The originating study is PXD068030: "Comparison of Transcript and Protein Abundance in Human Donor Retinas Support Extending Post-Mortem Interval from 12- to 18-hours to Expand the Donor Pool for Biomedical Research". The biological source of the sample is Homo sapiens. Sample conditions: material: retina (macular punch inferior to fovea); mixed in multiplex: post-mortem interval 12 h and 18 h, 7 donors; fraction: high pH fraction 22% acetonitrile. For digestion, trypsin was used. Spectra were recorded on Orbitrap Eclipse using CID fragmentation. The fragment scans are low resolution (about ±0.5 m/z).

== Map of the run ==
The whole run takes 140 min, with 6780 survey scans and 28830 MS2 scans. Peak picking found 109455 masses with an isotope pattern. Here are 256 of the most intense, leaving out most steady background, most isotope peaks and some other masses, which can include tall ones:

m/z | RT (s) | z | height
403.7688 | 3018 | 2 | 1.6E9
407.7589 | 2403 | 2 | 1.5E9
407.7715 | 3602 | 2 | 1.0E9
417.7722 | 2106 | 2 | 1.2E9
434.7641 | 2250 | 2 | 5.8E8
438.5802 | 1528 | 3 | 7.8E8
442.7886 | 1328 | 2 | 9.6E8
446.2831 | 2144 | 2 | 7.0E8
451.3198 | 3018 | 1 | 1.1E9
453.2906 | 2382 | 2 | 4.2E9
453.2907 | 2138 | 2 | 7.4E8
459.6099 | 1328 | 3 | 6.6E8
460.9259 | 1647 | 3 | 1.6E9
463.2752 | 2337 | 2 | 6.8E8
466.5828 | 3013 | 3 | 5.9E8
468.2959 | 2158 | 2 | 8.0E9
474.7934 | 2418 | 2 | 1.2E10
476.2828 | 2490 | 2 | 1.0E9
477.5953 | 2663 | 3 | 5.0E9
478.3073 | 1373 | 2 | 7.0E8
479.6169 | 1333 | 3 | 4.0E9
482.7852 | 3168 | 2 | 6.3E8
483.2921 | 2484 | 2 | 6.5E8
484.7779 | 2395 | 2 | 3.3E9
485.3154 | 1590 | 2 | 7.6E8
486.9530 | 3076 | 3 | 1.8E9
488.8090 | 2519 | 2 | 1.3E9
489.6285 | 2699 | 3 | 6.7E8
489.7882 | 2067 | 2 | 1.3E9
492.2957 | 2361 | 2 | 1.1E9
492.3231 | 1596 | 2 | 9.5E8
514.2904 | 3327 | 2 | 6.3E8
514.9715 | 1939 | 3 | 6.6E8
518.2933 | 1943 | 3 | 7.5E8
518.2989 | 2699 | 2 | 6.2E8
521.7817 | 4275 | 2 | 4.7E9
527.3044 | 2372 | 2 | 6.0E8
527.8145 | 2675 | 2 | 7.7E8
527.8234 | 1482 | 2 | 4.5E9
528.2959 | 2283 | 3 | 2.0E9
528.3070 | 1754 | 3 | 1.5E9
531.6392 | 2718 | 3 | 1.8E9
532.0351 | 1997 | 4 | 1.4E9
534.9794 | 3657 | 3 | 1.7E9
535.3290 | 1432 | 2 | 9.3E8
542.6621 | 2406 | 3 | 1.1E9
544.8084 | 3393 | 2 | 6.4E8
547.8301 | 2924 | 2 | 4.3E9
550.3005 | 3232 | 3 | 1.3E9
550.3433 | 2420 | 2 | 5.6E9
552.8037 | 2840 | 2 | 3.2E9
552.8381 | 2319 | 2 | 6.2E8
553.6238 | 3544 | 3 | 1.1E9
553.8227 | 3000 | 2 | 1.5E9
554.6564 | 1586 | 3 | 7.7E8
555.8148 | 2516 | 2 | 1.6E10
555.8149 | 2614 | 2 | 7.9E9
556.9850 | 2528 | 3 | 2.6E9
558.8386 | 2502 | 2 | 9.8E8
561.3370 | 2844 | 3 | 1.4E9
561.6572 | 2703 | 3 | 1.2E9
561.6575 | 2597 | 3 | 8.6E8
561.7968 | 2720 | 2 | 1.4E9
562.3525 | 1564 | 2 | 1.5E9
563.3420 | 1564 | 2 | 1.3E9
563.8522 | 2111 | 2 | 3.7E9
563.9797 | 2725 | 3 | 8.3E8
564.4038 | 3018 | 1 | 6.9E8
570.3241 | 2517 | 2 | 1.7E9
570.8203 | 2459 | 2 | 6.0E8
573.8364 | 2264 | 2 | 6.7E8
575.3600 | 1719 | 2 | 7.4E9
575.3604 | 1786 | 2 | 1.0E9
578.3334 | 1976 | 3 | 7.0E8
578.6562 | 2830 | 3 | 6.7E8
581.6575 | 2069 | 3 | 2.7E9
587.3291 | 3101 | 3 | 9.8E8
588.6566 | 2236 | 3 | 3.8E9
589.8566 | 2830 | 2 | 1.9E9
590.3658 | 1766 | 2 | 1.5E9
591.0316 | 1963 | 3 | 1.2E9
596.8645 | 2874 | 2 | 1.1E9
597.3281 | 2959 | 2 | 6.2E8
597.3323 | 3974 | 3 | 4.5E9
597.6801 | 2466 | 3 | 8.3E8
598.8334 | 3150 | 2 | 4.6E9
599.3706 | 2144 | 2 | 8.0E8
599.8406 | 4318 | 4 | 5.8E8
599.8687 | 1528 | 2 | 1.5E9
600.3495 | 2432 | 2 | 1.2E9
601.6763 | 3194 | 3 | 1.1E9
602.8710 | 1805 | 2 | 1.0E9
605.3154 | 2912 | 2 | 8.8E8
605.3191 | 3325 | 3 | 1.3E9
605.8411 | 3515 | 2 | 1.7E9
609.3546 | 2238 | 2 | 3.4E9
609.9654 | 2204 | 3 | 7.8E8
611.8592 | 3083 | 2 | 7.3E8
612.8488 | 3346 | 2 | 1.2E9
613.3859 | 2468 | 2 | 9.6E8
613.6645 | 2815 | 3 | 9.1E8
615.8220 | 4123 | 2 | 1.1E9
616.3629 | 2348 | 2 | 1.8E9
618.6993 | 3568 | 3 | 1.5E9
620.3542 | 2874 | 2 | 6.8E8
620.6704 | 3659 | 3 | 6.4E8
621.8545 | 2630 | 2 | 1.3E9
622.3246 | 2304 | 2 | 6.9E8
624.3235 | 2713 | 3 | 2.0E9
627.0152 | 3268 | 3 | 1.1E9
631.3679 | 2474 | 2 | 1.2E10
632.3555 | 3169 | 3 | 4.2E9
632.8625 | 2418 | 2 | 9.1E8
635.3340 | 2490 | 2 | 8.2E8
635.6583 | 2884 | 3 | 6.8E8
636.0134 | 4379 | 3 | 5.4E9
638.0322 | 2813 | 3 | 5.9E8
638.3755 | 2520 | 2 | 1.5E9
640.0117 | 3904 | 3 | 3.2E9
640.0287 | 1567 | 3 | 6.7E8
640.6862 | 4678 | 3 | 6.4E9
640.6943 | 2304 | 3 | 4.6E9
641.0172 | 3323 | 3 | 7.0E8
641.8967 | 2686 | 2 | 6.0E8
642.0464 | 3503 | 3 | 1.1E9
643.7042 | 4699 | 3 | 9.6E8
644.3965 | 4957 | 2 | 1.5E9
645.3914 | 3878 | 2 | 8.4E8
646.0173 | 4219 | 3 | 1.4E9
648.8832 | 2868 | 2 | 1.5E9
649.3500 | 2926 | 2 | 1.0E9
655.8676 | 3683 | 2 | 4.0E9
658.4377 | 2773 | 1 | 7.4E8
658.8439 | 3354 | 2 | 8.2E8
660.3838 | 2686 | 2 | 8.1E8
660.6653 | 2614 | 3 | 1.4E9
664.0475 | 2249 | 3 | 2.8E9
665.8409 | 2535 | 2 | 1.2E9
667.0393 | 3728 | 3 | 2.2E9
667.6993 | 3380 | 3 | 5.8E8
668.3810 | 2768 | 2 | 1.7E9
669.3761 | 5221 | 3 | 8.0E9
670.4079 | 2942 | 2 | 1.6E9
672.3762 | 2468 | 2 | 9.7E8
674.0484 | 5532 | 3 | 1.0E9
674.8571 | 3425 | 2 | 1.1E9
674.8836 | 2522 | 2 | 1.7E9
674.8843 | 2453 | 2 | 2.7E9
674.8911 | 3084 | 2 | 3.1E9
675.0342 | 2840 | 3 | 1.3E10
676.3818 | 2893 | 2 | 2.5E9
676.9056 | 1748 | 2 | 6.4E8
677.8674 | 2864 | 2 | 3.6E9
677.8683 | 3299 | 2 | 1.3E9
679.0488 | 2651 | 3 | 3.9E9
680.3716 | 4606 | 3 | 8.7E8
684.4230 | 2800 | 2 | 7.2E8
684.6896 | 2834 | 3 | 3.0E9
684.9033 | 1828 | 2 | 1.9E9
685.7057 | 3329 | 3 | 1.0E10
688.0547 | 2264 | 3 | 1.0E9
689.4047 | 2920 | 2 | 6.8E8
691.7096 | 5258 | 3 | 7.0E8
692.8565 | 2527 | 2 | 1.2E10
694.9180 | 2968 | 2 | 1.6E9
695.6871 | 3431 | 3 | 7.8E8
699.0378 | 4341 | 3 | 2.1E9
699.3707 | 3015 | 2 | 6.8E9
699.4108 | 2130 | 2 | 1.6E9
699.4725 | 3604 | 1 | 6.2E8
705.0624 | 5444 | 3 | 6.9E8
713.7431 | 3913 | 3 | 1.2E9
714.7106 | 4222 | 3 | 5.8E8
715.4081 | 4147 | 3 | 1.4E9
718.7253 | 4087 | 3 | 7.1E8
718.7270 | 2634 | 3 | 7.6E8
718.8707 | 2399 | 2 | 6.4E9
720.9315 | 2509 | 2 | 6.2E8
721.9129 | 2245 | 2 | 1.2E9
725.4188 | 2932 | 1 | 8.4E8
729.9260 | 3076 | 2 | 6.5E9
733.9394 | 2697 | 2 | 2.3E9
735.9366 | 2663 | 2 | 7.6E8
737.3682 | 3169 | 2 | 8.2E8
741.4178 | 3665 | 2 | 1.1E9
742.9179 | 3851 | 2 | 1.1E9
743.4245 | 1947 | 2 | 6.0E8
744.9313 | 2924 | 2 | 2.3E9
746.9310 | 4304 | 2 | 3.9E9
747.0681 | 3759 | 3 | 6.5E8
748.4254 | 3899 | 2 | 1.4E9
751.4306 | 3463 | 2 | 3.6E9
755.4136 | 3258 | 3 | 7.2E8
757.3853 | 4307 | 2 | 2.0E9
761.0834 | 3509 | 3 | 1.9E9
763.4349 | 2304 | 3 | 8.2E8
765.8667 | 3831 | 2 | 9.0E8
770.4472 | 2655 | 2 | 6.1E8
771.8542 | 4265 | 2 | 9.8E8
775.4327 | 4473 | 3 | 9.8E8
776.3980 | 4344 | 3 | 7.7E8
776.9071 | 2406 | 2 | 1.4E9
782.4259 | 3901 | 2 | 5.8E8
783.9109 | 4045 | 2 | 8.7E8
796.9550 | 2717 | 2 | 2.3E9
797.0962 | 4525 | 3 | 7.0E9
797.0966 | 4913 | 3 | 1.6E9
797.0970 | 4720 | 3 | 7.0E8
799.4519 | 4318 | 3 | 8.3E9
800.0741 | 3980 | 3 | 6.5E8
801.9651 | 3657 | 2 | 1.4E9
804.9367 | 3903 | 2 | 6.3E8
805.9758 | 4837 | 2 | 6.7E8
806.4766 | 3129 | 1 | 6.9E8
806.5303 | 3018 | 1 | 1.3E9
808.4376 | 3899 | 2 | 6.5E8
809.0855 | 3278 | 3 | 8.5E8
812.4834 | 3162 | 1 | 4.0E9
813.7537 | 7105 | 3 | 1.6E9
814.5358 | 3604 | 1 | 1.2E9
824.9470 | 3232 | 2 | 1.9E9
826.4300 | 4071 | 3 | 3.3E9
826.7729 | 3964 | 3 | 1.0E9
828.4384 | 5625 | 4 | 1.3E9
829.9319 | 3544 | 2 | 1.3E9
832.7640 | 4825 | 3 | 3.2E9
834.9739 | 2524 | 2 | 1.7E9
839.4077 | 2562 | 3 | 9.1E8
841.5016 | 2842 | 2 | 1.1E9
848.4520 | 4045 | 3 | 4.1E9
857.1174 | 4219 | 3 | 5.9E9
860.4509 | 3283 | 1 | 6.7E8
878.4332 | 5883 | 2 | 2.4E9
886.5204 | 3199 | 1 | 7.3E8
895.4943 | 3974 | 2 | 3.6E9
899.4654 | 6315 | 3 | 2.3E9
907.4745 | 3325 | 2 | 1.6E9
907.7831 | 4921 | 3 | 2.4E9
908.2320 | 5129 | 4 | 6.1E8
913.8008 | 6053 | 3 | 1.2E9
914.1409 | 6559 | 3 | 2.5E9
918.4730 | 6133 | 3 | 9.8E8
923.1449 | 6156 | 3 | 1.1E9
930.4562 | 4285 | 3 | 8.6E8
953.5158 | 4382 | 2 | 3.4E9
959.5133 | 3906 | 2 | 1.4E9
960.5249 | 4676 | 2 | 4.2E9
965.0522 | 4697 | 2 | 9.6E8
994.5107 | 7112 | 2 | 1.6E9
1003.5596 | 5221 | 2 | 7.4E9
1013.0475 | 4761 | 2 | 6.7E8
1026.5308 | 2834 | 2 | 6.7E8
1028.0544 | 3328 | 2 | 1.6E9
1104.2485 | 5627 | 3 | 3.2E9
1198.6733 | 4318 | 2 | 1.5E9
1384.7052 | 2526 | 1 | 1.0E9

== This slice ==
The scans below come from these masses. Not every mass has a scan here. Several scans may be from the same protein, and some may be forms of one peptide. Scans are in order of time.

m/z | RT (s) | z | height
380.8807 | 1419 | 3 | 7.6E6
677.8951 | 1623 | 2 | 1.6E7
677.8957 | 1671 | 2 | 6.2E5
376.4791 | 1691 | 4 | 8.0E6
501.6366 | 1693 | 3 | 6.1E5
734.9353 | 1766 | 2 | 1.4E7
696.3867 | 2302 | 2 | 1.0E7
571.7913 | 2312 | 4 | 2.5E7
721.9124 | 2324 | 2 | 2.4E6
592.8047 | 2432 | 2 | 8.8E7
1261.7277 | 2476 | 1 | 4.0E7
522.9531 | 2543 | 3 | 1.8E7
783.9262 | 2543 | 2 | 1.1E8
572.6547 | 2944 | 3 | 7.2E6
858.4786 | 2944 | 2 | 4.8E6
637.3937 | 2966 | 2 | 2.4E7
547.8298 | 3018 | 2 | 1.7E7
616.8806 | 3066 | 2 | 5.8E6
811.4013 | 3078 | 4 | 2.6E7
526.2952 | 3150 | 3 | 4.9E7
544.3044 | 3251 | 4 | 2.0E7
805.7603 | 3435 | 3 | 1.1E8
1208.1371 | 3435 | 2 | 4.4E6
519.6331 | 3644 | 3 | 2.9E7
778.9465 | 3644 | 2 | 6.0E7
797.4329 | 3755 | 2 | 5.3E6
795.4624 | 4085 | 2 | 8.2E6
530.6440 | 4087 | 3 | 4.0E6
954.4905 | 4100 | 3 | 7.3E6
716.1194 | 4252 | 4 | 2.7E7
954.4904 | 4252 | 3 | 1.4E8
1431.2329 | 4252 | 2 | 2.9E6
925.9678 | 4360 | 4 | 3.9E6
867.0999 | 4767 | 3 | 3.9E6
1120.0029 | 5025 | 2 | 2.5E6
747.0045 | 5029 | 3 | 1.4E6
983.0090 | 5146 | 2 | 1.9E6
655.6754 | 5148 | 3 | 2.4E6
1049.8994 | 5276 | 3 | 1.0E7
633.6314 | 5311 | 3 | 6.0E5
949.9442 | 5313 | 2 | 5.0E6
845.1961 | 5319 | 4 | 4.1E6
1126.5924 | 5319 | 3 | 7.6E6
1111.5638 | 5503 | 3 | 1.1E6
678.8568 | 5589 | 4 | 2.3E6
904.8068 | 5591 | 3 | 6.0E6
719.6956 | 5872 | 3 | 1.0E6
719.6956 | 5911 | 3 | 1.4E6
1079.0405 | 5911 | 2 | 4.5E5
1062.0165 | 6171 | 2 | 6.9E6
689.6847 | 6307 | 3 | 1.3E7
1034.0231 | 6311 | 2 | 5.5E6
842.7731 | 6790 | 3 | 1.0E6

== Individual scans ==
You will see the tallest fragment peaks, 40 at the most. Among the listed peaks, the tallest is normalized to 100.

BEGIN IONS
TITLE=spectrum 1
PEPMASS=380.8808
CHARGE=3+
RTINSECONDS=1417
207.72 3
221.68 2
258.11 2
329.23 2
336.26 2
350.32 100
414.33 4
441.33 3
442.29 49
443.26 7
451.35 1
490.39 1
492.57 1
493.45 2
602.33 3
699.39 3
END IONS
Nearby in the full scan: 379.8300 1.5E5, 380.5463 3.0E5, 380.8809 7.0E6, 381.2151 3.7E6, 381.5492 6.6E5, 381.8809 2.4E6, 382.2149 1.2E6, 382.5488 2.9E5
Sequences that fit: {"[+304.2071]-HPC[+57.0215]LGPR": 0.90}
Peak identities:
350.32,y6++ or b3++
442.29,y4 or b1
414.33,a1
602.33,y5
329.23,y3

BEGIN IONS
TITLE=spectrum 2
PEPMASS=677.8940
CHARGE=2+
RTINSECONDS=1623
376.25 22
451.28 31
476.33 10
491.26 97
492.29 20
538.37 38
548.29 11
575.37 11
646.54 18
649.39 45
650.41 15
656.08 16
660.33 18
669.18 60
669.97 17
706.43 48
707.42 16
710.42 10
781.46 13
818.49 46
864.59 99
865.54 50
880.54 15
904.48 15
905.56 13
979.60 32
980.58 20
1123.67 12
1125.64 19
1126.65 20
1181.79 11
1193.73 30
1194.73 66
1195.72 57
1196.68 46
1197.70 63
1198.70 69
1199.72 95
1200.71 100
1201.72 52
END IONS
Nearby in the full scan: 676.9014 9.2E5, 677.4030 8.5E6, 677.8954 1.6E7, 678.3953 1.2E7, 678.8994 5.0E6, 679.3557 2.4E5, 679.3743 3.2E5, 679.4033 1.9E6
Sequences that fit: {"[+304.2071]-ADGTGPTK[+304.2071]": 0.99}
Peak identities:
864.59,y6
491.26,b2
669.18,parent-H2O++
865.54,y6 isotope
706.43,y4
649.39,y3 or b4
979.60,y7
451.28,y1
376.25,b1
980.58,y7 isotope
492.29,b2 isotope
707.42,y4 isotope
904.48,b7
548.29,b3

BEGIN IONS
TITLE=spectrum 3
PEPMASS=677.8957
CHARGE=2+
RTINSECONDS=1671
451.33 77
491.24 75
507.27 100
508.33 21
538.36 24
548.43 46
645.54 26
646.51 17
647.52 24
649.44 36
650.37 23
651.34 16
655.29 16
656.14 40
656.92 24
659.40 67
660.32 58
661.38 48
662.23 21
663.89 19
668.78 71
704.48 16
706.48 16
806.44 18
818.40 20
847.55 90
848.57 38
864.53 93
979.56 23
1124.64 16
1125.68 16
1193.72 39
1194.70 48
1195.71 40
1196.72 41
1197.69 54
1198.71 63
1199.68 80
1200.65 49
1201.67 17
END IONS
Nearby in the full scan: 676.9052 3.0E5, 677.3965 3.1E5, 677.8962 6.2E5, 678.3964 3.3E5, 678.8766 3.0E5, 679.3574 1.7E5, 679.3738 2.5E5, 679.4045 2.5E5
The same precursor as scan 2. Recurring here: scan 2's b2, b3, y1, y4, y6 and y7.
Sequences that fit: {"[+304.2071]-ADGTGPTK[+304.2071]": 0.95, "[+304.2071]-ADGEGIGK[+304.2071]": 0.05}
Another sequence also explains some of the peaks.
Peak identities under the best match:
864.53,y6
451.33,y1
491.24,b2
668.78,parent-H2O++
548.43,b3
649.44,y3
979.56,y7
706.48,y4

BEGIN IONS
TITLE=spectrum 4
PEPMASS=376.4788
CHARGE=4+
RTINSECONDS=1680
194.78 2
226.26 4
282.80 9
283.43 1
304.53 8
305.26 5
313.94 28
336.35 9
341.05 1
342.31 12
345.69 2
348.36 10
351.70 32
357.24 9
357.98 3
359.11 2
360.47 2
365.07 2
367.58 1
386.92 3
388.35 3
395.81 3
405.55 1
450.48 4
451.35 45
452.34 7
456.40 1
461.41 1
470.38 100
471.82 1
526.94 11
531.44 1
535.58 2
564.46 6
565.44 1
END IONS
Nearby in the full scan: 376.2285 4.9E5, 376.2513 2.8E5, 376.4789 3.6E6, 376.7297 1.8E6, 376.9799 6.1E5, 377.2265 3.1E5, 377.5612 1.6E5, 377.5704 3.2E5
Sequences that fit: {"[+304.2071]-HRDPELK[+304.2071]": 0.99}
Peak identities:
470.38,b5++
451.35,y1
351.70,b6+++
313.94,b5+++
526.94,b6++
282.80,y2++
357.24,b3++
452.34,y1 isotope
564.46,y2
226.26,y1++
395.81,y4++
565.44,y2 isotope

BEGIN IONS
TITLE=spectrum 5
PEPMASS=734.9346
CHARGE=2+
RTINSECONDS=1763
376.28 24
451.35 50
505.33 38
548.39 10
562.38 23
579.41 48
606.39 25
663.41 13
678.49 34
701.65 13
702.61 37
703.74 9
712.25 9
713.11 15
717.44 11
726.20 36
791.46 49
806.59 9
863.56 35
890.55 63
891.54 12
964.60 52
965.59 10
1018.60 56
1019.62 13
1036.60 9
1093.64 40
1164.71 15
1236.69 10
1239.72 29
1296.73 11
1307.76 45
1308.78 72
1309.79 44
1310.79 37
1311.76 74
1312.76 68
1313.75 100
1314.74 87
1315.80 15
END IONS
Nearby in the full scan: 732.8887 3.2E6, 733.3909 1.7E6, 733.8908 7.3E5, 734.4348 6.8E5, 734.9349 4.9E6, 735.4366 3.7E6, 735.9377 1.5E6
Sequences that fit: {"[+304.2071]-QATGEVAGK[+304.2071]": 0.95}
Peak identities:
890.55,b6
1018.60,b8
451.35,y1
791.46,b5
579.41,y3
726.20,parent-H2O++
678.49,y4
562.38,y3-NH3
891.54,b6 isotope
965.59,y7
1036.60,y8

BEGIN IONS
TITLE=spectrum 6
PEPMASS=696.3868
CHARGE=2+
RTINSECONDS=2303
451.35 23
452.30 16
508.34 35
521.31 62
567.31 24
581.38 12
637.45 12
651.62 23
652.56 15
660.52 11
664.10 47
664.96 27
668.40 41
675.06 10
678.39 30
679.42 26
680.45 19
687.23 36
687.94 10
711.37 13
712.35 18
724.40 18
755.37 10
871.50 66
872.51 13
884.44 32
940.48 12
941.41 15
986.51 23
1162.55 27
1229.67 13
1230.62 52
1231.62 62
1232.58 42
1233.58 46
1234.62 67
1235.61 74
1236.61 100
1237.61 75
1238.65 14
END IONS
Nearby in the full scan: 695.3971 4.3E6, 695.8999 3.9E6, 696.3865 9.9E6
Sequences that fit: {"[+304.2071]-TDFSEGK[+304.2071]": 0.99}
Peak identities:
871.50,y5
521.31,b2
668.40,b3
687.23,parent-H2O++
508.34,y2
884.44,b5
451.35,y1
986.51,y6
724.40,y4
941.41,b6
872.51,y5 isotope
637.45,y3
755.37,b4

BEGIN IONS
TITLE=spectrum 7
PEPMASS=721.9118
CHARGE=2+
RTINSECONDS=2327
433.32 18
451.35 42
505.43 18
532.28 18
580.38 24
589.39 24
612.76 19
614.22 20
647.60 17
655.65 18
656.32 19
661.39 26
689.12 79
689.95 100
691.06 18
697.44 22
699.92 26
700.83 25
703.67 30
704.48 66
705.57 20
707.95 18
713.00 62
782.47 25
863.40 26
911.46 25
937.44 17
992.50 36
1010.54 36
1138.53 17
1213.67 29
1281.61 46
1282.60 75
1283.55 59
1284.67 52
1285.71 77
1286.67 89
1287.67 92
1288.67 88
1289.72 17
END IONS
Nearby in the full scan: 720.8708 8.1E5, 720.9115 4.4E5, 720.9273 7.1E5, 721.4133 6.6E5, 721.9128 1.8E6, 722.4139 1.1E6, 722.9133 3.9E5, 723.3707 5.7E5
Sequences that fit: {"[+304.2071]-QVEAMEK[+304.2071]": 0.95}
Peak identities:
713.00,parent-H2O++
451.35,y1
992.50,b6
1010.54,y6
661.39,b3
863.40,b5
911.46,y5
782.47,y4
580.38,y2
433.32,b1
532.28,b2

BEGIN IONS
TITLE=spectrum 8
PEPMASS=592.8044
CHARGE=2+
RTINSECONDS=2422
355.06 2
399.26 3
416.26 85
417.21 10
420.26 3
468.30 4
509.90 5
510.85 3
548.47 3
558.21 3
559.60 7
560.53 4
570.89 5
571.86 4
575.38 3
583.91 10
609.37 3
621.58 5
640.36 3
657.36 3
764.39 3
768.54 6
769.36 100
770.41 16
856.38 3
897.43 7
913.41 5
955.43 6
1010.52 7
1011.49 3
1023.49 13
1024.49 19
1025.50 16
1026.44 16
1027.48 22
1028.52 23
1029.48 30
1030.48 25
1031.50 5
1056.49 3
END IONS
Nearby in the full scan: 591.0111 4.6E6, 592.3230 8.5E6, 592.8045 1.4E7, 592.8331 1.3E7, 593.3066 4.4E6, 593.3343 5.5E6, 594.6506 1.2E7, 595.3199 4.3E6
Sequences that fit: {"[+304.2071]-YWDSGPR": 0.95}
Peak identities:
769.36,b3
416.26,y4
770.41,b3 isotope
583.91,parent-H2O++
417.21,y4 isotope
1010.52,b6
913.41,b5
468.30,b1
856.38,b4
399.26,y4-NH3
1011.49,b6 isotope

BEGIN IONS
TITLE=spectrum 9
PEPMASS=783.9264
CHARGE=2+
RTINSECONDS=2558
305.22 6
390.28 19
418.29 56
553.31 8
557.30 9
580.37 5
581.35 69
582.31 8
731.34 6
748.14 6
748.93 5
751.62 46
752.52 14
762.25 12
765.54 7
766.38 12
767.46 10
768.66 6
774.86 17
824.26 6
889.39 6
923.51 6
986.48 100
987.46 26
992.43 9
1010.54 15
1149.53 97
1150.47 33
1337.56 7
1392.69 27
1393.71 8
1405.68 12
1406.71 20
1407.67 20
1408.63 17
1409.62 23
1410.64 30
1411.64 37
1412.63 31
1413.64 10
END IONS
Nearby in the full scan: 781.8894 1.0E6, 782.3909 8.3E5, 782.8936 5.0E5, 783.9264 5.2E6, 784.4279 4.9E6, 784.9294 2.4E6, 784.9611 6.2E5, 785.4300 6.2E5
Sequences that fit: {"[+304.2071]-IYPGTSSPAVDR": 0.99}
Peak identities:
986.48,y10
1149.53,y11
581.35,b2
418.29,b1
1150.47,y11 isotope
1392.69,b11
987.46,y10 isotope
390.28,a1
774.86,parent-H2O++
1010.54,b7
557.30,y5
992.43,b7-H2O
1393.71,b11 isotope
582.31,b2 isotope
553.31,a2
731.34,y7
923.51,b6
889.39,y9

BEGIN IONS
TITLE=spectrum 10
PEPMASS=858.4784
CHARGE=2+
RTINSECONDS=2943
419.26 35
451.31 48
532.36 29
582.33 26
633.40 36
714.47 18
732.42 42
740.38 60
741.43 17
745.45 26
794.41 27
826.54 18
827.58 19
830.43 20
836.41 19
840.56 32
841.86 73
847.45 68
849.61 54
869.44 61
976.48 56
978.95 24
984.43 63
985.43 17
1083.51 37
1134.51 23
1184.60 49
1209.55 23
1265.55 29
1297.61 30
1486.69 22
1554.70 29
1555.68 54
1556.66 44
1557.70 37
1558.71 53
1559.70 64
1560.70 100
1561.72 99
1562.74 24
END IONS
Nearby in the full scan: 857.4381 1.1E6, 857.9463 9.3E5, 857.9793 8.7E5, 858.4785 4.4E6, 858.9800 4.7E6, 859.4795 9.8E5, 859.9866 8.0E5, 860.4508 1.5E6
Sequences that fit: {"[+304.2071]-NLTVDEGTMK[+304.2071]": 0.99}
Peak identities:
847.45,b5
984.43,y6
869.44,y5
740.38,y4
976.48,b6
849.61,parent-H2O++
1184.60,y8
451.31,y1
732.42,b4
1083.51,y7
633.40,b3
419.26,b1
1297.61,y9
532.36,b2
1265.55,b9
582.33,y2
1134.51,b8
830.43,b5-NH3
714.47,b4-H2O
985.43,y6 isotope
741.43,y4 isotope

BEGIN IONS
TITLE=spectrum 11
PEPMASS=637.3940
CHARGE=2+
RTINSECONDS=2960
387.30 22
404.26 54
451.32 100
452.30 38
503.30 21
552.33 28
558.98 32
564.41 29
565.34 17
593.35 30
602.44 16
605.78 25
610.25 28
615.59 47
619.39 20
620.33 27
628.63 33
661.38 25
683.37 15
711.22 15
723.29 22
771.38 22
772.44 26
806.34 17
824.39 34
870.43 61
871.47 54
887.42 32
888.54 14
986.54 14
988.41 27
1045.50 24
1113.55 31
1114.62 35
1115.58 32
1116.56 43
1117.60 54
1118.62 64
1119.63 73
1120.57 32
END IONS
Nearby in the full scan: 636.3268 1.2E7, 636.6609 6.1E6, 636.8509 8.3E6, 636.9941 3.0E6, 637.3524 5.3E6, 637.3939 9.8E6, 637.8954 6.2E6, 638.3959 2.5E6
Sequences that fit: {"[+304.2071]-VVGTPEVLR": 0.98}
Peak identities:
870.43,y8
404.26,b1
628.63,parent-H2O++
887.42,b6
661.38,b4
387.30,y3
771.38,y7
503.30,b2
888.54,b6 isotope
986.54,b7

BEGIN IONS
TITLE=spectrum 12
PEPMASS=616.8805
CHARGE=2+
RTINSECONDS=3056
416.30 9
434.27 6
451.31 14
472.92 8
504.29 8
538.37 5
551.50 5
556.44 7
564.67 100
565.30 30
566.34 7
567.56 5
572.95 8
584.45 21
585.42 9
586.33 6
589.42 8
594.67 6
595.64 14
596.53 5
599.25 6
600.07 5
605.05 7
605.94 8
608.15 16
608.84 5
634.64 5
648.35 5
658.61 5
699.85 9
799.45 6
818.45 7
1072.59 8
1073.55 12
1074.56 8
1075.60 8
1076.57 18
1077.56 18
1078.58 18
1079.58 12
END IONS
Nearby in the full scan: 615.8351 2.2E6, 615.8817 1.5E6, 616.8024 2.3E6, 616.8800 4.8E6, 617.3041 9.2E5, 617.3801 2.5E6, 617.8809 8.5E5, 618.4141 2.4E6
Sequences that fit: {"[+304.2071]-ETLPVLTR": 0.85}
Peak identities:
608.15,parent-H2O++
799.45,y7
434.27,b1
648.35,b3

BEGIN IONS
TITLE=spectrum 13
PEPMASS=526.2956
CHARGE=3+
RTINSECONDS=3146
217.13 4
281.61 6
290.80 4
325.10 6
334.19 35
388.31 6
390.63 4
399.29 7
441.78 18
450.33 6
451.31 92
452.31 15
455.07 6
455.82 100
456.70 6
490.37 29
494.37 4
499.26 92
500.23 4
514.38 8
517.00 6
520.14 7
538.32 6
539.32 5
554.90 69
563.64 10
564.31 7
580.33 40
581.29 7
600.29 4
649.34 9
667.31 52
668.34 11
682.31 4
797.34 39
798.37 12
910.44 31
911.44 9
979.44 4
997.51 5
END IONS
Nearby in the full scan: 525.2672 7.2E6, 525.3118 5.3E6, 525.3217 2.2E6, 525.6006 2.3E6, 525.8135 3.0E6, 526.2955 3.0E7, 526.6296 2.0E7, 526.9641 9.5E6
Sequences that fit: {"[+304.2071]-FETVEESK[+304.2071]": 0.95}
Peak identities:
455.82,b5++
451.31,y1
499.26,y6++
554.90,b7-H2O++
667.31,y3
334.19,y3++
910.44,b5
668.34,y3 isotope
563.64,b7++ or y7++
911.44,b5 isotope
649.34,y3-H2O
538.32,y2
682.31,b3

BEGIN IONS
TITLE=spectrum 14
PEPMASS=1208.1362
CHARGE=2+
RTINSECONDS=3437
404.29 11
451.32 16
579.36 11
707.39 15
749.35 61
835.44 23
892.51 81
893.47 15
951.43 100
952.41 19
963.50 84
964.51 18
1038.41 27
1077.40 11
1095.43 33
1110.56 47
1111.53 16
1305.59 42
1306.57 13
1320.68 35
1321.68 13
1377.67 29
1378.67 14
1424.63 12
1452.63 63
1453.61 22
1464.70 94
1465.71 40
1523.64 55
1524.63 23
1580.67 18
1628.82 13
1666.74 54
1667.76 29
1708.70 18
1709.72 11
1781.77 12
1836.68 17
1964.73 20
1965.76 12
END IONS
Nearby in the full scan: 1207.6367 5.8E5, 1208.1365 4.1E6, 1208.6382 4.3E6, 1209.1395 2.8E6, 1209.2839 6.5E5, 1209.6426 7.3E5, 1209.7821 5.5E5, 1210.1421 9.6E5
Sequences that fit: {"[+304.2071]-VTEDSDSGPLFAGGAQQK[+304.2071]": 0.99}
Peak identities:
951.43,b6
1464.70,y12
963.50,y7
892.51,y6
1452.63,b11
749.35,b4
1523.64,b12
1666.74,y14
1110.56,y8
1305.59,b10
1465.71,y12 isotope
1320.68,y10
1095.43,b8
1667.76,y14 isotope
1377.67,y11
1038.41,b7
1524.63,b12 isotope
835.44,y5
1453.61,b11 isotope
1964.73,b17
952.41,b6 isotope
1708.70,b15
1580.67,b13
964.51,y7 isotope
1836.68,b16
451.32,y1
1111.53,y8 isotope
893.47,y6 isotope
707.39,y3
1378.67,y11 isotope
1321.68,y10 isotope
1306.57,b10 isotope
1965.76,b17 isotope
1424.63,a11
1781.77,y15
579.36,y2
404.29,b1
1077.40,b8-H2O
1709.72,b15 isotope

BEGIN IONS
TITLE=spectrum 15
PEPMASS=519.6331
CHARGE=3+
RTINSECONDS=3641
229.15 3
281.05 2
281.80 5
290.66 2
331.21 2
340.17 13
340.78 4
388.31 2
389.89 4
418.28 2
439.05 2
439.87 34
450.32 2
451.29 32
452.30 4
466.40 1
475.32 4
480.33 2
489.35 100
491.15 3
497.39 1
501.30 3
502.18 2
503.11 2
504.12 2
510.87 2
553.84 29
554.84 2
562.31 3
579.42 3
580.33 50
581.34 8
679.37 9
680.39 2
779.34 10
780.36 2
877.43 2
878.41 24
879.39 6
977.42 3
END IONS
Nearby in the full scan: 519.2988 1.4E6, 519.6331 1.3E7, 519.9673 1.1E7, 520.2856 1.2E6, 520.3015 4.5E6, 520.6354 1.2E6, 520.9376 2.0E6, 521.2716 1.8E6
Sequences that fit: {"[+304.2071]-MDIDVVEK[+304.2071]": 0.99}
Peak identities:
489.35,b6++
580.33,y2
439.87,b5++
451.29,y1
553.84,b7++
878.41,b5
340.17,y3++
779.34,b4
679.37,y3
581.34,y2 isotope
879.39,b5 isotope
452.30,y1 isotope
389.89,y4++
977.42,b6
562.31,y2-H2O
290.66,y2++
480.33,b6-H2O++
780.36,b4 isotope
680.39,y3 isotope

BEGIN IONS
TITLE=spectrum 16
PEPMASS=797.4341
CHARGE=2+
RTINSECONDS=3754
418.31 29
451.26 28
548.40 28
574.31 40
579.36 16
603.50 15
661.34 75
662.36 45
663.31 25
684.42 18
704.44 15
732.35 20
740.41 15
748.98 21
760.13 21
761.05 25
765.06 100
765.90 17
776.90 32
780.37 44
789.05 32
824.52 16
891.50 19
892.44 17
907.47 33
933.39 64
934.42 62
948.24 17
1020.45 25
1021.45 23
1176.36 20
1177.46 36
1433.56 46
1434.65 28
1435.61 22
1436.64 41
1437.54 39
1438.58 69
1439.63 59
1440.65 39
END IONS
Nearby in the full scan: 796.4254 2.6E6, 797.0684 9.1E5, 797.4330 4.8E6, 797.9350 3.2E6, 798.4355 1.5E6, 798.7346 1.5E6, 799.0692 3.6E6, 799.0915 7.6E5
Sequences that fit: {"[+304.2071]-LQDMVEQGITR": 0.40}
Peak identities:
661.34,b3
933.39,y8
574.31,y5
418.31,b1
1020.45,b6
891.50,b5

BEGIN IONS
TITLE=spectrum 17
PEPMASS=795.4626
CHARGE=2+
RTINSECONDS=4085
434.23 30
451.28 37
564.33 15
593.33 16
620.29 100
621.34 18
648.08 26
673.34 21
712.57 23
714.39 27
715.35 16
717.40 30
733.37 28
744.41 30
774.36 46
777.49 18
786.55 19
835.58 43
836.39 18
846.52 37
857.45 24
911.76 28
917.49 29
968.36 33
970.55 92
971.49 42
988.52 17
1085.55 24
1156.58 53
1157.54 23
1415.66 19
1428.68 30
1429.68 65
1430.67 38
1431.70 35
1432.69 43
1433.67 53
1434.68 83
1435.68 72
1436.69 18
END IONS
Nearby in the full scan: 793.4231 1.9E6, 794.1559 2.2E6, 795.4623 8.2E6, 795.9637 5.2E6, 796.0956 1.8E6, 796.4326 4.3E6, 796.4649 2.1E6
Sequences that fit: {"[+304.2071]-EADLLAAQSLVR": 0.99}
Peak identities:
620.29,b3
970.55,y9
1156.58,y11
971.49,y9 isotope
846.52,b5
434.23,b1
744.41,y7
917.49,b6
733.37,b4
1085.55,y10
857.45,y8
1157.54,y11 isotope
673.34,y6
1415.66,b11
786.55,parent-H2O++
621.34,b3 isotope
988.52,b7

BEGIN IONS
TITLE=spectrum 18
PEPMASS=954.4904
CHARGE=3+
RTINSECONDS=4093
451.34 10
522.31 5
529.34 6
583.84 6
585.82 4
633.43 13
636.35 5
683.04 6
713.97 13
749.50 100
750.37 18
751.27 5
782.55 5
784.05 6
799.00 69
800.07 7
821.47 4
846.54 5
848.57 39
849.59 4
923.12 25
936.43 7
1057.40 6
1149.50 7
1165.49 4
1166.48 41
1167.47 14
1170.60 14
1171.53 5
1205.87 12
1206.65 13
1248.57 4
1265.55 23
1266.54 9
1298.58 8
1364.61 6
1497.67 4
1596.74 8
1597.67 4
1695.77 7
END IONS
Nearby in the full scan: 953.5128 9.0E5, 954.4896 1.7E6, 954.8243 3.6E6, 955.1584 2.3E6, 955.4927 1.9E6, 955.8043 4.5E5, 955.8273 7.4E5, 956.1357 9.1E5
Sequences that fit: {"[+304.2071]-QFYDQALQQAVVDDDANNAK[+304.2071]": 0.99}
Peak identities:
749.50,b10++
799.00,b11++
1166.48,y8
848.57,b12++
1265.55,y9
750.37,y4
1167.47,y8 isotope
1170.60,b7 or b18++
713.97,b9++
633.43,y9++
1205.87,b19++ or y19-H2O++
451.34,y1
1266.54,y9 isotope
1596.74,b11
1298.58,b8
936.43,y6
1149.50,y8-NH3
1695.77,b12
529.34,b6++
683.04,y10++
1057.40,b6
1364.61,y10
583.84,y8++
522.31,y2
636.35,y3
751.27,y4 isotope
846.54,y13++
782.55,y12++
585.82,b7++
821.47,y5
1597.67,b11 isotope
1248.57,y9-NH3
1497.67,b10

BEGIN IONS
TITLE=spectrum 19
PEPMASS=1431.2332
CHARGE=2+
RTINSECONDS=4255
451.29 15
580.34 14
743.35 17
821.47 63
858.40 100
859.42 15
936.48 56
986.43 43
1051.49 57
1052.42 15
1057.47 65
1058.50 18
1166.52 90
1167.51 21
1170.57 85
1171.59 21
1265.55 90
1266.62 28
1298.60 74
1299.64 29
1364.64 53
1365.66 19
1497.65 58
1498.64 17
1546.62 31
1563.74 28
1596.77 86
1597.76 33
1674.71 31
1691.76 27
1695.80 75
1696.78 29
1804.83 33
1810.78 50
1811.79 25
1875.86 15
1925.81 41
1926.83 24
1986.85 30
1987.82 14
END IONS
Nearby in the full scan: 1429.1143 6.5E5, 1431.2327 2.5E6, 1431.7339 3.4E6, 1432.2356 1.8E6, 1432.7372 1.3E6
Same neutral mass as scan 18, in a different charge state, but 3 min later. The peaks in common include scan 18's b11, b12, y1, y5, y6, y8, y9 and y10.
Sequences that fit: {"[+304.2071]-QFYDQALQQAVVDDDANNAK[+304.2071]": 0.99}
Peak identities:
858.40,b4
1265.55,y9
1166.52,y8
1596.77,b11
1170.57,b7
1695.80,b12
1298.60,b8
1057.47,b6
821.47,y5
1497.65,b10
1051.49,y7
936.48,y6
1364.64,y10
1810.78,b13
986.43,b5
1925.81,b14
1597.76,b11 isotope
1804.83,y14
1299.64,b8 isotope
1696.78,b12 isotope
1563.74,y12
1266.62,y9 isotope
1691.76,y13
1811.79,b13 isotope
1926.83,b14 isotope
1167.51,y8 isotope
1171.59,b7 isotope
1365.66,y10 isotope
1058.50,b6 isotope
1498.64,b10 isotope
743.35,b3
859.42,b4 isotope
1875.86,y15
451.29,y1
1052.42,y7 isotope
580.34,b2

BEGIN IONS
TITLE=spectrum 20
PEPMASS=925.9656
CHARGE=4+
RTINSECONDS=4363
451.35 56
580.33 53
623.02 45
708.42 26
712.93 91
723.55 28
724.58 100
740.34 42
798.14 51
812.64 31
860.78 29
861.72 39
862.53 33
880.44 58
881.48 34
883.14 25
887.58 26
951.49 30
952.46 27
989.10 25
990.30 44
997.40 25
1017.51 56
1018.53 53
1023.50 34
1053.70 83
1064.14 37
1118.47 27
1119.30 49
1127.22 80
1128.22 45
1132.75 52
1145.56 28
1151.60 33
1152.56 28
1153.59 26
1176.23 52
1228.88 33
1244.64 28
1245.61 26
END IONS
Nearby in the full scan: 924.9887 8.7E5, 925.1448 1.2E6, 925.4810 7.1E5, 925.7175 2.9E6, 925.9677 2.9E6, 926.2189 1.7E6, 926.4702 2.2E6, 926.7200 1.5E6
Sequences that fit: {"[+304.2071]-QGGQGDGIQVNSQFQQEFPSLQAAGDQEK[+304.2071] selected as M+1": 0.25, "[+304.2071]-QGGQGDGIQVNSQFQQEFPSLQ[+0.9840]AAGDQEK[+304.2071]": 0.20, "[+304.2071]-QGGQGDGIQVN[+0.9840]SQFQQEFPSLQAAGDQEK[+304.2071]": 0.10, "[+304.2071]-QGGQGDGIQVNSQFQQEFPSLQAAGDQ[+0.9840]EK[+304.2071]": 0.05}
Peak identities under the best match:
724.58,y11++
1053.70,b17++
1127.22,b18++
880.44,y5
1017.51,b8
451.35,y1
580.33,y2
798.14,y12++
990.30,y15++
1064.14,y16++
881.48,y5 isotope
1228.88,y19++
951.49,y6
860.78,b14++
1244.64,b10
723.55,b12++
1145.56,b9
1245.61,b10 isotope
708.42,y3
989.10,b16++

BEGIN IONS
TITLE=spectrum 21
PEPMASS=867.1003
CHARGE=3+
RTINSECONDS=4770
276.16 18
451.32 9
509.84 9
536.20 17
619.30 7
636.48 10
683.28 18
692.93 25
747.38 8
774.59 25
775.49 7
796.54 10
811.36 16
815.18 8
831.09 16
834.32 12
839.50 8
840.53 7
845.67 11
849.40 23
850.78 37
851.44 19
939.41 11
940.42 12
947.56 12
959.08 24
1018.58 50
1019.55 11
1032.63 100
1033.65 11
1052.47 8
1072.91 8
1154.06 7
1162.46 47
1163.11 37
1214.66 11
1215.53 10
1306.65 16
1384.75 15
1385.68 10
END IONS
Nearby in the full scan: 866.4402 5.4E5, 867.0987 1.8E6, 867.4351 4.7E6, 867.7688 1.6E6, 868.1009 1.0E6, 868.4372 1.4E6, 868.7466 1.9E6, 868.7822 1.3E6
Sequences that fit: {"[+304.2071]-SQVQAEAPVGIYLQQM[+15.9949]PYPC[+57.0215]": 0.99}
Peak identities:
1032.63,b16++
1018.58,b7
1162.46,b18++
774.59,b12++
692.93,b11++
959.08,b15++
683.28,y5
276.16,y2
536.20,y4
831.09,b13++
811.36,y6
1384.75,b11
947.56,b6
1019.55,b7 isotope
939.41,y7
1214.66,b9
1215.53,y9
636.48,b10++
509.84,b7++
747.38,b4
1052.47,y8
619.30,b3

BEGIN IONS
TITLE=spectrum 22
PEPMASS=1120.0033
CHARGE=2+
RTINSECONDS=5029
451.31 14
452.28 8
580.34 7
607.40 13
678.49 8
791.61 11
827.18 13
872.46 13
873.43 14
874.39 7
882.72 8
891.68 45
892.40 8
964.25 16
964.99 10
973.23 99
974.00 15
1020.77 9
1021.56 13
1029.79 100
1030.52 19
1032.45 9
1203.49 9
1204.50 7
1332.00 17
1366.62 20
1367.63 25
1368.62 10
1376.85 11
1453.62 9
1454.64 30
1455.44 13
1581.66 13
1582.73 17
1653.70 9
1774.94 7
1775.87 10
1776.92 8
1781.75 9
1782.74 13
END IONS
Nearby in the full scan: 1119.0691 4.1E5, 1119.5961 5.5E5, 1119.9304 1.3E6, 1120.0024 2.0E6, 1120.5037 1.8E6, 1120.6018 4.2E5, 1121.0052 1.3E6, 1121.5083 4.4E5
Sequences that fit: {"[+304.2071]-FQYEC[+57.0215]GNYSGAAEYLY": 0.90}
Peak identities:
1367.63,y12
1366.62,b8
873.43,y8
872.46,b4
1581.66,b11
1368.62,y12 isotope
1781.75,b13
1203.49,b7
1453.62,b9
1032.45,b5
452.28,b1
874.39,y8 isotope
1204.50,b7 isotope
580.34,b2

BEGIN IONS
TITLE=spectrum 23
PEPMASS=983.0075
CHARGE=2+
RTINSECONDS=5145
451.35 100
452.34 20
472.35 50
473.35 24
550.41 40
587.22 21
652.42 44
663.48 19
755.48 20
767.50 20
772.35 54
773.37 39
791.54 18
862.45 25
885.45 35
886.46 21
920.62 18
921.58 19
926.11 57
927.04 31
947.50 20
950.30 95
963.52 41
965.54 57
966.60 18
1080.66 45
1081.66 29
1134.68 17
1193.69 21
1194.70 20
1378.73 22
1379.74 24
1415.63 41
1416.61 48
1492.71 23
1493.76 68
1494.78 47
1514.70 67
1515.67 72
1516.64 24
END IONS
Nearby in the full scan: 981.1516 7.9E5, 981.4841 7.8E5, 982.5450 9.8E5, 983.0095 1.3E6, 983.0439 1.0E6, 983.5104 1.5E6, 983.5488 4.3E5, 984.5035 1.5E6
Sequences that fit: {"[+42.0106]-AMDQVNALC[+57.0215]EQLVK[+304.2071]": 0.99}
Peak identities:
451.35,y1
1515.67,b13 isotope
1514.70,b13
772.35,b7
1080.66,y6
1415.63,b12
550.41,y2
885.45,b8
1081.66,y6 isotope
1378.73,y9
587.22,b5
1193.69,y7
886.46,b8 isotope
452.34,y1 isotope
1194.70,y7 isotope
663.48,y3
920.62,y5
791.54,y4

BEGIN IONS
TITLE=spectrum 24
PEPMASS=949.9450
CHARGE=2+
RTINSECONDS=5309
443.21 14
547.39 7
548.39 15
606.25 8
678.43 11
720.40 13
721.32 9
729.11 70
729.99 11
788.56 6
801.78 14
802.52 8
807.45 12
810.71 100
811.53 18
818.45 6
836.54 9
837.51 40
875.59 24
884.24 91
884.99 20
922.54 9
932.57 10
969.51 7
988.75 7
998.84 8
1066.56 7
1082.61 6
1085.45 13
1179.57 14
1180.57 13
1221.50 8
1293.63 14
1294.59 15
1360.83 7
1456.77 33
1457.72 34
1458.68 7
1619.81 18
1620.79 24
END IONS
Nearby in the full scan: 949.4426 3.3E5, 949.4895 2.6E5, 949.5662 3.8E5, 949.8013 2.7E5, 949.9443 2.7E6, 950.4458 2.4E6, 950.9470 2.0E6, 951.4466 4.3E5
Sequences that fit: {"[+304.2071]-ELMEGSDLNYYFN": 0.99}
Peak identities:
1457.72,b10 isotope
1456.77,b10
1619.81,b11
1294.59,b9 isotope
1293.63,b9
443.21,y3
1179.57,b8
720.40,y5
807.45,b4
678.43,b3
836.54,a5
606.25,y4
1221.50,y10
1066.56,b7
547.39,b2

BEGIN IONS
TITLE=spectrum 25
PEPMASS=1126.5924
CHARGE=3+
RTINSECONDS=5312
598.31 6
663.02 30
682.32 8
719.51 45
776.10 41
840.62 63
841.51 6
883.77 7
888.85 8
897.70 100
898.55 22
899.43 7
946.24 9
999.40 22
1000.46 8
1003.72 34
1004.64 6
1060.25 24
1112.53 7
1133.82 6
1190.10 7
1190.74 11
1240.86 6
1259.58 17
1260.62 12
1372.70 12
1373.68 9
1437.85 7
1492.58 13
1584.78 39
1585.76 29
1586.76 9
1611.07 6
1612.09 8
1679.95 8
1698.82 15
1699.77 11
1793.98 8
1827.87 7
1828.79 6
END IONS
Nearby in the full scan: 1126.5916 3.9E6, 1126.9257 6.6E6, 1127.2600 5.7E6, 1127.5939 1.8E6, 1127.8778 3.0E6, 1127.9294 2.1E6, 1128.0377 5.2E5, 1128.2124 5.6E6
Sequences that fit: {"[+304.2071]-K[+304.2071]LSEEEILENPDLFLTSEATDYGR": 0.99}
Peak identities:
897.70,b10++
840.62,b9++
719.51,b7++
776.10,b8++
1584.78,y14
1003.72,b12++
663.02,b6++
1585.76,y14 isotope
1060.25,b13++
999.40,y9
1259.58,y11
1698.82,y15
1492.58,b21++
1372.70,y12
1260.62,y11 isotope
1699.77,y15 isotope
946.24,b11++
1373.68,y12 isotope
1000.46,y9 isotope
1679.95,b9
682.32,y6
1793.98,b10
1190.10,b15++
1112.53,y10
1827.87,y16
1437.85,b7
1133.82,b14++
1240.86,b16++
598.31,b5++
1828.79,y16 isotope

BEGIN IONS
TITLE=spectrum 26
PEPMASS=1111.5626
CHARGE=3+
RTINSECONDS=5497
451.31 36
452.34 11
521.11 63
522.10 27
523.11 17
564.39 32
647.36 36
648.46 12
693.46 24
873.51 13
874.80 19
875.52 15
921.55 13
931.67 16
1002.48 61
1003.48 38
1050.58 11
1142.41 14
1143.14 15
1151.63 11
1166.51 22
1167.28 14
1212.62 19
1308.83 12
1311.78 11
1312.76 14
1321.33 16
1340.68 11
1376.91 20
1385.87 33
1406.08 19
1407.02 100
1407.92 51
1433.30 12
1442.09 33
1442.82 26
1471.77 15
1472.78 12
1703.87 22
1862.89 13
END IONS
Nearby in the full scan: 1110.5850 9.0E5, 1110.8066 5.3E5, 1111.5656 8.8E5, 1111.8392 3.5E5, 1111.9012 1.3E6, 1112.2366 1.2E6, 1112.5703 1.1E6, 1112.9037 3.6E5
Sequences that fit: {"[+304.2071]-NLDPEEPIQTSGYIC[+57.0215]NFEDLEIK[+304.2071]": 0.99}
Peak identities:
1002.48,b6
1003.48,b6 isotope
451.31,y1
647.36,b3
1442.09,b22++
564.39,y2
693.46,y3
1166.51,y17++
1212.62,b8
874.80,b13++ or y11++
931.67,b14++
1471.77,y9
1142.41,b17++
873.51,b5
921.55,y5
1472.78,y9 isotope
648.46,b3 isotope
1340.68,b9
452.34,y1 isotope
1050.58,y6
1311.78,y8

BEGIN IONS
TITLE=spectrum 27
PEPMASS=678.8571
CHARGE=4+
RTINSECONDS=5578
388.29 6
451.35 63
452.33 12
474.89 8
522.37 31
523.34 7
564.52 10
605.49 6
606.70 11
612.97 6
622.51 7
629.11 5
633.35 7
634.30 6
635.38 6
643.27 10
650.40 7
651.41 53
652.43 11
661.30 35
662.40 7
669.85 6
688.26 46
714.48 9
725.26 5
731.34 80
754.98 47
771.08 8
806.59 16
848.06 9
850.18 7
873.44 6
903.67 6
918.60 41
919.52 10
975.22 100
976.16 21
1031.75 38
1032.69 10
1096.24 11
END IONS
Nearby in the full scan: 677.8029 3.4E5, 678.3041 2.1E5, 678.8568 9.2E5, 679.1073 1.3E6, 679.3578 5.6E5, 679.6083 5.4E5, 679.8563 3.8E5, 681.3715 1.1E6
Sequences that fit: {"[+304.2071]-DGMLDDEEFALASHLIEAK[+304.2071]": 0.90}
Peak identities:
975.22,b15++
451.35,y1
651.41,y3
918.60,b14++
1031.75,b16++
522.37,y2
806.59,b12++
452.33,y1 isotope
652.43,y3 isotope
1096.24,b17++
643.27,y9++
714.48,b10++
771.08,b11++
523.34,y2 isotope
850.18,b13++
633.35,y3-H2O

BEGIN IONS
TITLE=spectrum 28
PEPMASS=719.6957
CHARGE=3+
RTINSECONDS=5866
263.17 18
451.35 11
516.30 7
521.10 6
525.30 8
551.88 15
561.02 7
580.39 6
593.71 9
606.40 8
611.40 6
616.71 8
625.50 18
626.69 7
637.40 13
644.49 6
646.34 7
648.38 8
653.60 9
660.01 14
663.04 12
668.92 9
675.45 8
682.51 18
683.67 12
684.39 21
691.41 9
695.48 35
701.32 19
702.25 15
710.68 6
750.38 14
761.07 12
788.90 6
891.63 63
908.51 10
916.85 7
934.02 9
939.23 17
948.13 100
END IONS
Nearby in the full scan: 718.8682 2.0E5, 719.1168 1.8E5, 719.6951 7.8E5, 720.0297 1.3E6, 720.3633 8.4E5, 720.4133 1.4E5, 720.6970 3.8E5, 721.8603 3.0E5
Sequences that fit: {"[+304.2071]-VTDIDNSAESAINM[+15.9949]LPF": 0.90}
Peak identities:
948.13,b15++
891.63,b14++
695.48,b11-H2O++
263.17,y2
625.50,b9++
939.23,b15-H2O++
551.88,b8-H2O++
750.38,y6
660.01,b10-H2O++
637.40,y5
761.07,b12++
908.51,y8
668.92,b10++
646.34,y12-H2O++
561.02,b8++

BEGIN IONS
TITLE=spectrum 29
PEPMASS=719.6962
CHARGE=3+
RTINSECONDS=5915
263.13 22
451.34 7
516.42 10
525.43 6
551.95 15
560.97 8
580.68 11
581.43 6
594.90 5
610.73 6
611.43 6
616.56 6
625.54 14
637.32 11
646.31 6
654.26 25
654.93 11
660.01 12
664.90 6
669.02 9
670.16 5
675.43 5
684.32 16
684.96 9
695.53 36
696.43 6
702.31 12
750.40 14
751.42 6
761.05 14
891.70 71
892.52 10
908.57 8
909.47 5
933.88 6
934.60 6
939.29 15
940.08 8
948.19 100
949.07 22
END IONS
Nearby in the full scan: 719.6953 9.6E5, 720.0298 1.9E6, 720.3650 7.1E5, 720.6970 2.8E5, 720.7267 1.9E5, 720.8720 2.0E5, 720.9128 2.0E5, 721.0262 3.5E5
Same precursor as scan 28. Shared peaks include scan 28's b10++, b12++, b14++, b15++, y2, y5, y6 and y8.
Sequences that fit: {"[+304.2071]-VTDIDNSAESAINM[+15.9949]LPF": 0.90}
Peak identities:
948.19,b15++
891.70,b14++
695.53,b11-H2O++
263.13,y2
551.95,b8-H2O++
761.05,b12++
750.40,y6
625.54,b9++
660.01,b10-H2O++
637.32,y5
669.02,b10++
560.97,b8++
908.57,y8
934.60,a6
616.56,b9-H2O++
751.42,y6 isotope
909.47,y8 isotope

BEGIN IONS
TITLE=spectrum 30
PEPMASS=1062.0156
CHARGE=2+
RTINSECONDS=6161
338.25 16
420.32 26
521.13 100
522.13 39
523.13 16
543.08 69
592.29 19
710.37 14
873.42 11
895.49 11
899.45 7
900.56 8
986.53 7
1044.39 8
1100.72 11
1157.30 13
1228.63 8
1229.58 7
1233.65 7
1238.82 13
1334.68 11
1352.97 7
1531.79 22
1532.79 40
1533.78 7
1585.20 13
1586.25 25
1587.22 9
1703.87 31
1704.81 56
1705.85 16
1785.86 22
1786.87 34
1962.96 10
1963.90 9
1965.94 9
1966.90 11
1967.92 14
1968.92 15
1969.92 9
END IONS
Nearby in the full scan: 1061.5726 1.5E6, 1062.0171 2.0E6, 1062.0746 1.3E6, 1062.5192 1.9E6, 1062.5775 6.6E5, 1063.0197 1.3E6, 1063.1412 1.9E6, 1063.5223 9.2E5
Sequences that fit: {"[+304.2071]-N[+0.9840]GDGFVSLEEFLGDYR": 0.65}
Peak identities:
1703.87,y15
420.32,b1
1785.86,b14
1531.79,y13
592.29,b3
338.25,y2
895.49,b6
1228.63,y10
899.45,y7
1229.58,y10 isotope

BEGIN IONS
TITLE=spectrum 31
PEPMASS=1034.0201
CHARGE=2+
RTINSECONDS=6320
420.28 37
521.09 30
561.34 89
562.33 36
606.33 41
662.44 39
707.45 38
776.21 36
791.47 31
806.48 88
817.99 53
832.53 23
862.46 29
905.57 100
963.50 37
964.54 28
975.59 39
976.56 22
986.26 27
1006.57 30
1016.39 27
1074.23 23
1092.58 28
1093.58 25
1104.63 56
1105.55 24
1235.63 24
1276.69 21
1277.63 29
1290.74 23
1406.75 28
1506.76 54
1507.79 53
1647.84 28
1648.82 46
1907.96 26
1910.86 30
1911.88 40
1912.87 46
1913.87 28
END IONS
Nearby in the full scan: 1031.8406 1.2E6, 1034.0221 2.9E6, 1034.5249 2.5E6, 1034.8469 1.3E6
Sequences that fit: {"[+304.2071]-DLEEALEMGVDWSLR": 0.99}
Peak identities:
561.34,y4
1104.63,b7
1506.76,b11
1507.79,b11 isotope
975.59,b6
662.44,b3
420.28,b1
963.50,y8
562.33,y4 isotope
791.47,b4
862.46,b5
1647.84,y14
1092.58,y9
964.54,y8 isotope
1235.63,b8
1105.55,b7 isotope
832.53,y7
976.56,b6 isotope
1276.69,y11

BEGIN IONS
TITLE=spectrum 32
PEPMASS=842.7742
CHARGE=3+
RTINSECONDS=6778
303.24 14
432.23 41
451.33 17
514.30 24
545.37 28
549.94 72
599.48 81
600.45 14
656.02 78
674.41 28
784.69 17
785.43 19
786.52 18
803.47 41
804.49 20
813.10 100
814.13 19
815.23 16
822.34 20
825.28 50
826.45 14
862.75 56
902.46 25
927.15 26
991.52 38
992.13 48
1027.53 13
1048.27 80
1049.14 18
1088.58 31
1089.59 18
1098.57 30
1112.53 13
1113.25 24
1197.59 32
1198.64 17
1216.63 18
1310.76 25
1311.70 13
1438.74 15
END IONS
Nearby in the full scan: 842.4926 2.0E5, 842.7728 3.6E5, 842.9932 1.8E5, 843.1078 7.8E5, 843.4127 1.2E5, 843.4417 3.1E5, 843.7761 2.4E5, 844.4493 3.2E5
Sequences that fit: {"[+304.2071]-TYETDLAVLQWVEELEQR": 0.99}
Peak identities:
813.10,b11++
599.48,b8++
1048.27,b15++
656.02,b9++
549.94,b7++
862.75,b12++
803.47,y6
432.23,y3
991.52,b14++
1197.59,b8
1088.58,y8
1098.57,b7
674.41,y5
545.37,y4
927.15,b13++
1310.76,b9
902.46,y7
514.30,b6++
804.49,y6 isotope
785.43,y6-H2O
1089.59,y8 isotope
1216.63,y9
1198.64,b8 isotope
1438.74,b10
303.24,y2
1112.53,b16++
1027.53,b6
1311.70,b9 isotope

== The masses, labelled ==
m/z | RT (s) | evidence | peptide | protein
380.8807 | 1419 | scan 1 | [+304.2071]-HPC[+57.0215]LGPR | ABCA4
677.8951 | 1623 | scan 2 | [+304.2071]-ADGTGPTK[+304.2071] | WFS1
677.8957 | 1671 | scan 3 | [+304.2071]-ADGTGPTK[+304.2071] | WFS1
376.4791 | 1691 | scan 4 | [+304.2071]-HRDPELK[+304.2071] | DNAJC11
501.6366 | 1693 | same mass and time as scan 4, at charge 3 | [+304.2071]-HRDPELK[+304.2071] | DNAJC11
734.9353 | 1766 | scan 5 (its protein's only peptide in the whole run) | [+304.2071]-QATGEVAGK[+304.2071] | FRMPD3 (rests on one peptide)
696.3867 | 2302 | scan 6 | [+304.2071]-TDFSEGK[+304.2071] | DNAJC13
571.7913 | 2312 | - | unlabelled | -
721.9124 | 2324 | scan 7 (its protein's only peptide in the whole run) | [+304.2071]-QVEAMEK[+304.2071] | PIK3CA (rests on one peptide)
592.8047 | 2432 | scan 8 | [+304.2071]-YWDSGPR | ABCA4
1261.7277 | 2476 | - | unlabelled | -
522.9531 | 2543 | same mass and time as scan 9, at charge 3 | [+304.2071]-IYPGTSSPAVDR | ABCA4
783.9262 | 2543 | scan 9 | [+304.2071]-IYPGTSSPAVDR | ABCA4
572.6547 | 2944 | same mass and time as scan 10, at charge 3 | [+304.2071]-NLTVDEGTMK[+304.2071] | HAGH
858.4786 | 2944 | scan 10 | [+304.2071]-NLTVDEGTMK[+304.2071] | HAGH
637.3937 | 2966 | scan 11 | [+304.2071]-VVGTPEVLR | EHD2
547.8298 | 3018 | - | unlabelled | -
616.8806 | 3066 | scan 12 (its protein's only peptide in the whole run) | [+304.2071]-ETLPVLTR | YOD1 (rests on one peptide)
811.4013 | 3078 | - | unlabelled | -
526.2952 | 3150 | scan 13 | [+304.2071]-FETVEESK[+304.2071] | XPO5
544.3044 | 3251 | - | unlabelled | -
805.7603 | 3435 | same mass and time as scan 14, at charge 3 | [+304.2071]-VTEDSDSGPLFAGGAQQK[+304.2071] | ABCA4
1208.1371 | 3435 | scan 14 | [+304.2071]-VTEDSDSGPLFAGGAQQK[+304.2071] | ABCA4
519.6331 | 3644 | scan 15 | [+304.2071]-MDIDVVEK[+304.2071] | ABCA4
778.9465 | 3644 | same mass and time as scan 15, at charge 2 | [+304.2071]-MDIDVVEK[+304.2071] | ABCA4
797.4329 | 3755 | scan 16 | [+304.2071]-LQDMVEQGITR (only a guess) | ABCA4, if the peptide is right
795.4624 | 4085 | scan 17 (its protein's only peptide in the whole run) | [+304.2071]-EADLLAAQSLVR | HIP1R (rests on one peptide)
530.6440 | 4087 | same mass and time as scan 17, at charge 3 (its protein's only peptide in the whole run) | [+304.2071]-EADLLAAQSLVR | HIP1R (rests on one peptide)
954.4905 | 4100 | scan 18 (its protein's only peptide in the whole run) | [+304.2071]-QFYDQALQQAVVDDDANNAK[+304.2071] | CD81 (rests on one peptide)
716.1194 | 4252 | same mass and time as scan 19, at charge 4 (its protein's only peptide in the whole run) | [+304.2071]-QFYDQALQQAVVDDDANNAK[+304.2071] | CD81 (rests on one peptide)
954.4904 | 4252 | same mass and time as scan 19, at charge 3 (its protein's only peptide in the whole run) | [+304.2071]-QFYDQALQQAVVDDDANNAK[+304.2071] | CD81 (rests on one peptide)
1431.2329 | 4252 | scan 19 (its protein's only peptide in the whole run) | [+304.2071]-QFYDQALQQAVVDDDANNAK[+304.2071] | CD81 (rests on one peptide)
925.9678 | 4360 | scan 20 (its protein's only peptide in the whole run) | [+304.2071]-QGGQGDGIQVNSQFQQEFPSLQAAGDQEK[+304.2071] selected as M+1 (only a guess) | PRRC2C, if the peptide is right (rests on one peptide)
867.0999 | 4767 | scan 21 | [+304.2071]-SQVQAEAPVGIYLQQM[+15.9949]PYPC[+57.0215] | ABCA4
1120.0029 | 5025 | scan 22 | [+304.2071]-FQYEC[+57.0215]GNYSGAAEYLY | EIF3E
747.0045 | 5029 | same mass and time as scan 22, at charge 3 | [+304.2071]-FQYEC[+57.0215]GNYSGAAEYLY | EIF3E
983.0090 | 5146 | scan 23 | [+42.0106]-AMDQVNALC[+57.0215]EQLVK[+304.2071] | XPO5
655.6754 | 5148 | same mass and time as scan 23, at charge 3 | [+42.0106]-AMDQVNALC[+57.0215]EQLVK[+304.2071] | XPO5
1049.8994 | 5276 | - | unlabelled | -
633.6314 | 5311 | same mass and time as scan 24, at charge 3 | [+304.2071]-ELMEGSDLNYYFN | ATP6V1H
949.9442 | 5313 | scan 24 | [+304.2071]-ELMEGSDLNYYFN | ATP6V1H
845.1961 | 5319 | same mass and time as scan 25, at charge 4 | [+304.2071]-K[+304.2071]LSEEEILENPDLFLTSEATDYGR | RCN2
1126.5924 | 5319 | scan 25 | [+304.2071]-K[+304.2071]LSEEEILENPDLFLTSEATDYGR | RCN2
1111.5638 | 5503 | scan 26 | [+304.2071]-NLDPEEPIQTSGYIC[+57.0215]NFEDLEIK[+304.2071] | WDR35
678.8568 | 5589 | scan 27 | [+304.2071]-DGMLDDEEFALASHLIEAK[+304.2071] | EHD2
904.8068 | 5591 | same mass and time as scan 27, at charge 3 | [+304.2071]-DGMLDDEEFALASHLIEAK[+304.2071] | EHD2
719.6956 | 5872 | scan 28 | [+304.2071]-VTDIDNSAESAINM[+15.9949]LPF | WFS1
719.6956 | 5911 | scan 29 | [+304.2071]-VTDIDNSAESAINM[+15.9949]LPF | WFS1
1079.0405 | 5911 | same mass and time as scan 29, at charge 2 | [+304.2071]-VTDIDNSAESAINM[+15.9949]LPF | WFS1
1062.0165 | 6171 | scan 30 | [+304.2071]-N[+0.9840]GDGFVSLEEFLGDYR (uncertain) | RCN2, if the peptide is right
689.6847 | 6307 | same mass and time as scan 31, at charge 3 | [+304.2071]-DLEEALEMGVDWSLR | RTCB
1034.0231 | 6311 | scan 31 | [+304.2071]-DLEEALEMGVDWSLR | RTCB
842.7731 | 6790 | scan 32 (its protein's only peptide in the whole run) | [+304.2071]-TYETDLAVLQWVEELEQR | BAZ2A (rests on one peptide)

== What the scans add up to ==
- Scans 1, 8, 9, 14, 15 and 21: 6 peptides of Retinal-specific phospholipid-transporting ATPase ABCA4 (ABCA4, P78363). These scans cover residues 573-580, 588-594, 622-641, 1276-1293, 1301-1307 and 1946-1957 of its 2273 residues. Scan 16 may belong here too.
- Scans 2, 3, 28 and 29: 2 peptides of Wolframin (WFS1, O76024). These scans cover residues 74-81 and 709-725 of its 890 residues.
- Scans 11 and 27: 2 peptides of EH domain-containing protein 2 (EHD2, Q9NZN4). These scans cover residues 243-251 and 498-516 of its 543 residues.
- Scans 13 and 23: 2 peptides of Exportin-5 (XPO5, Q9HAV4). These scans cover residues 2-15 and 583-590 of its 1204 residues.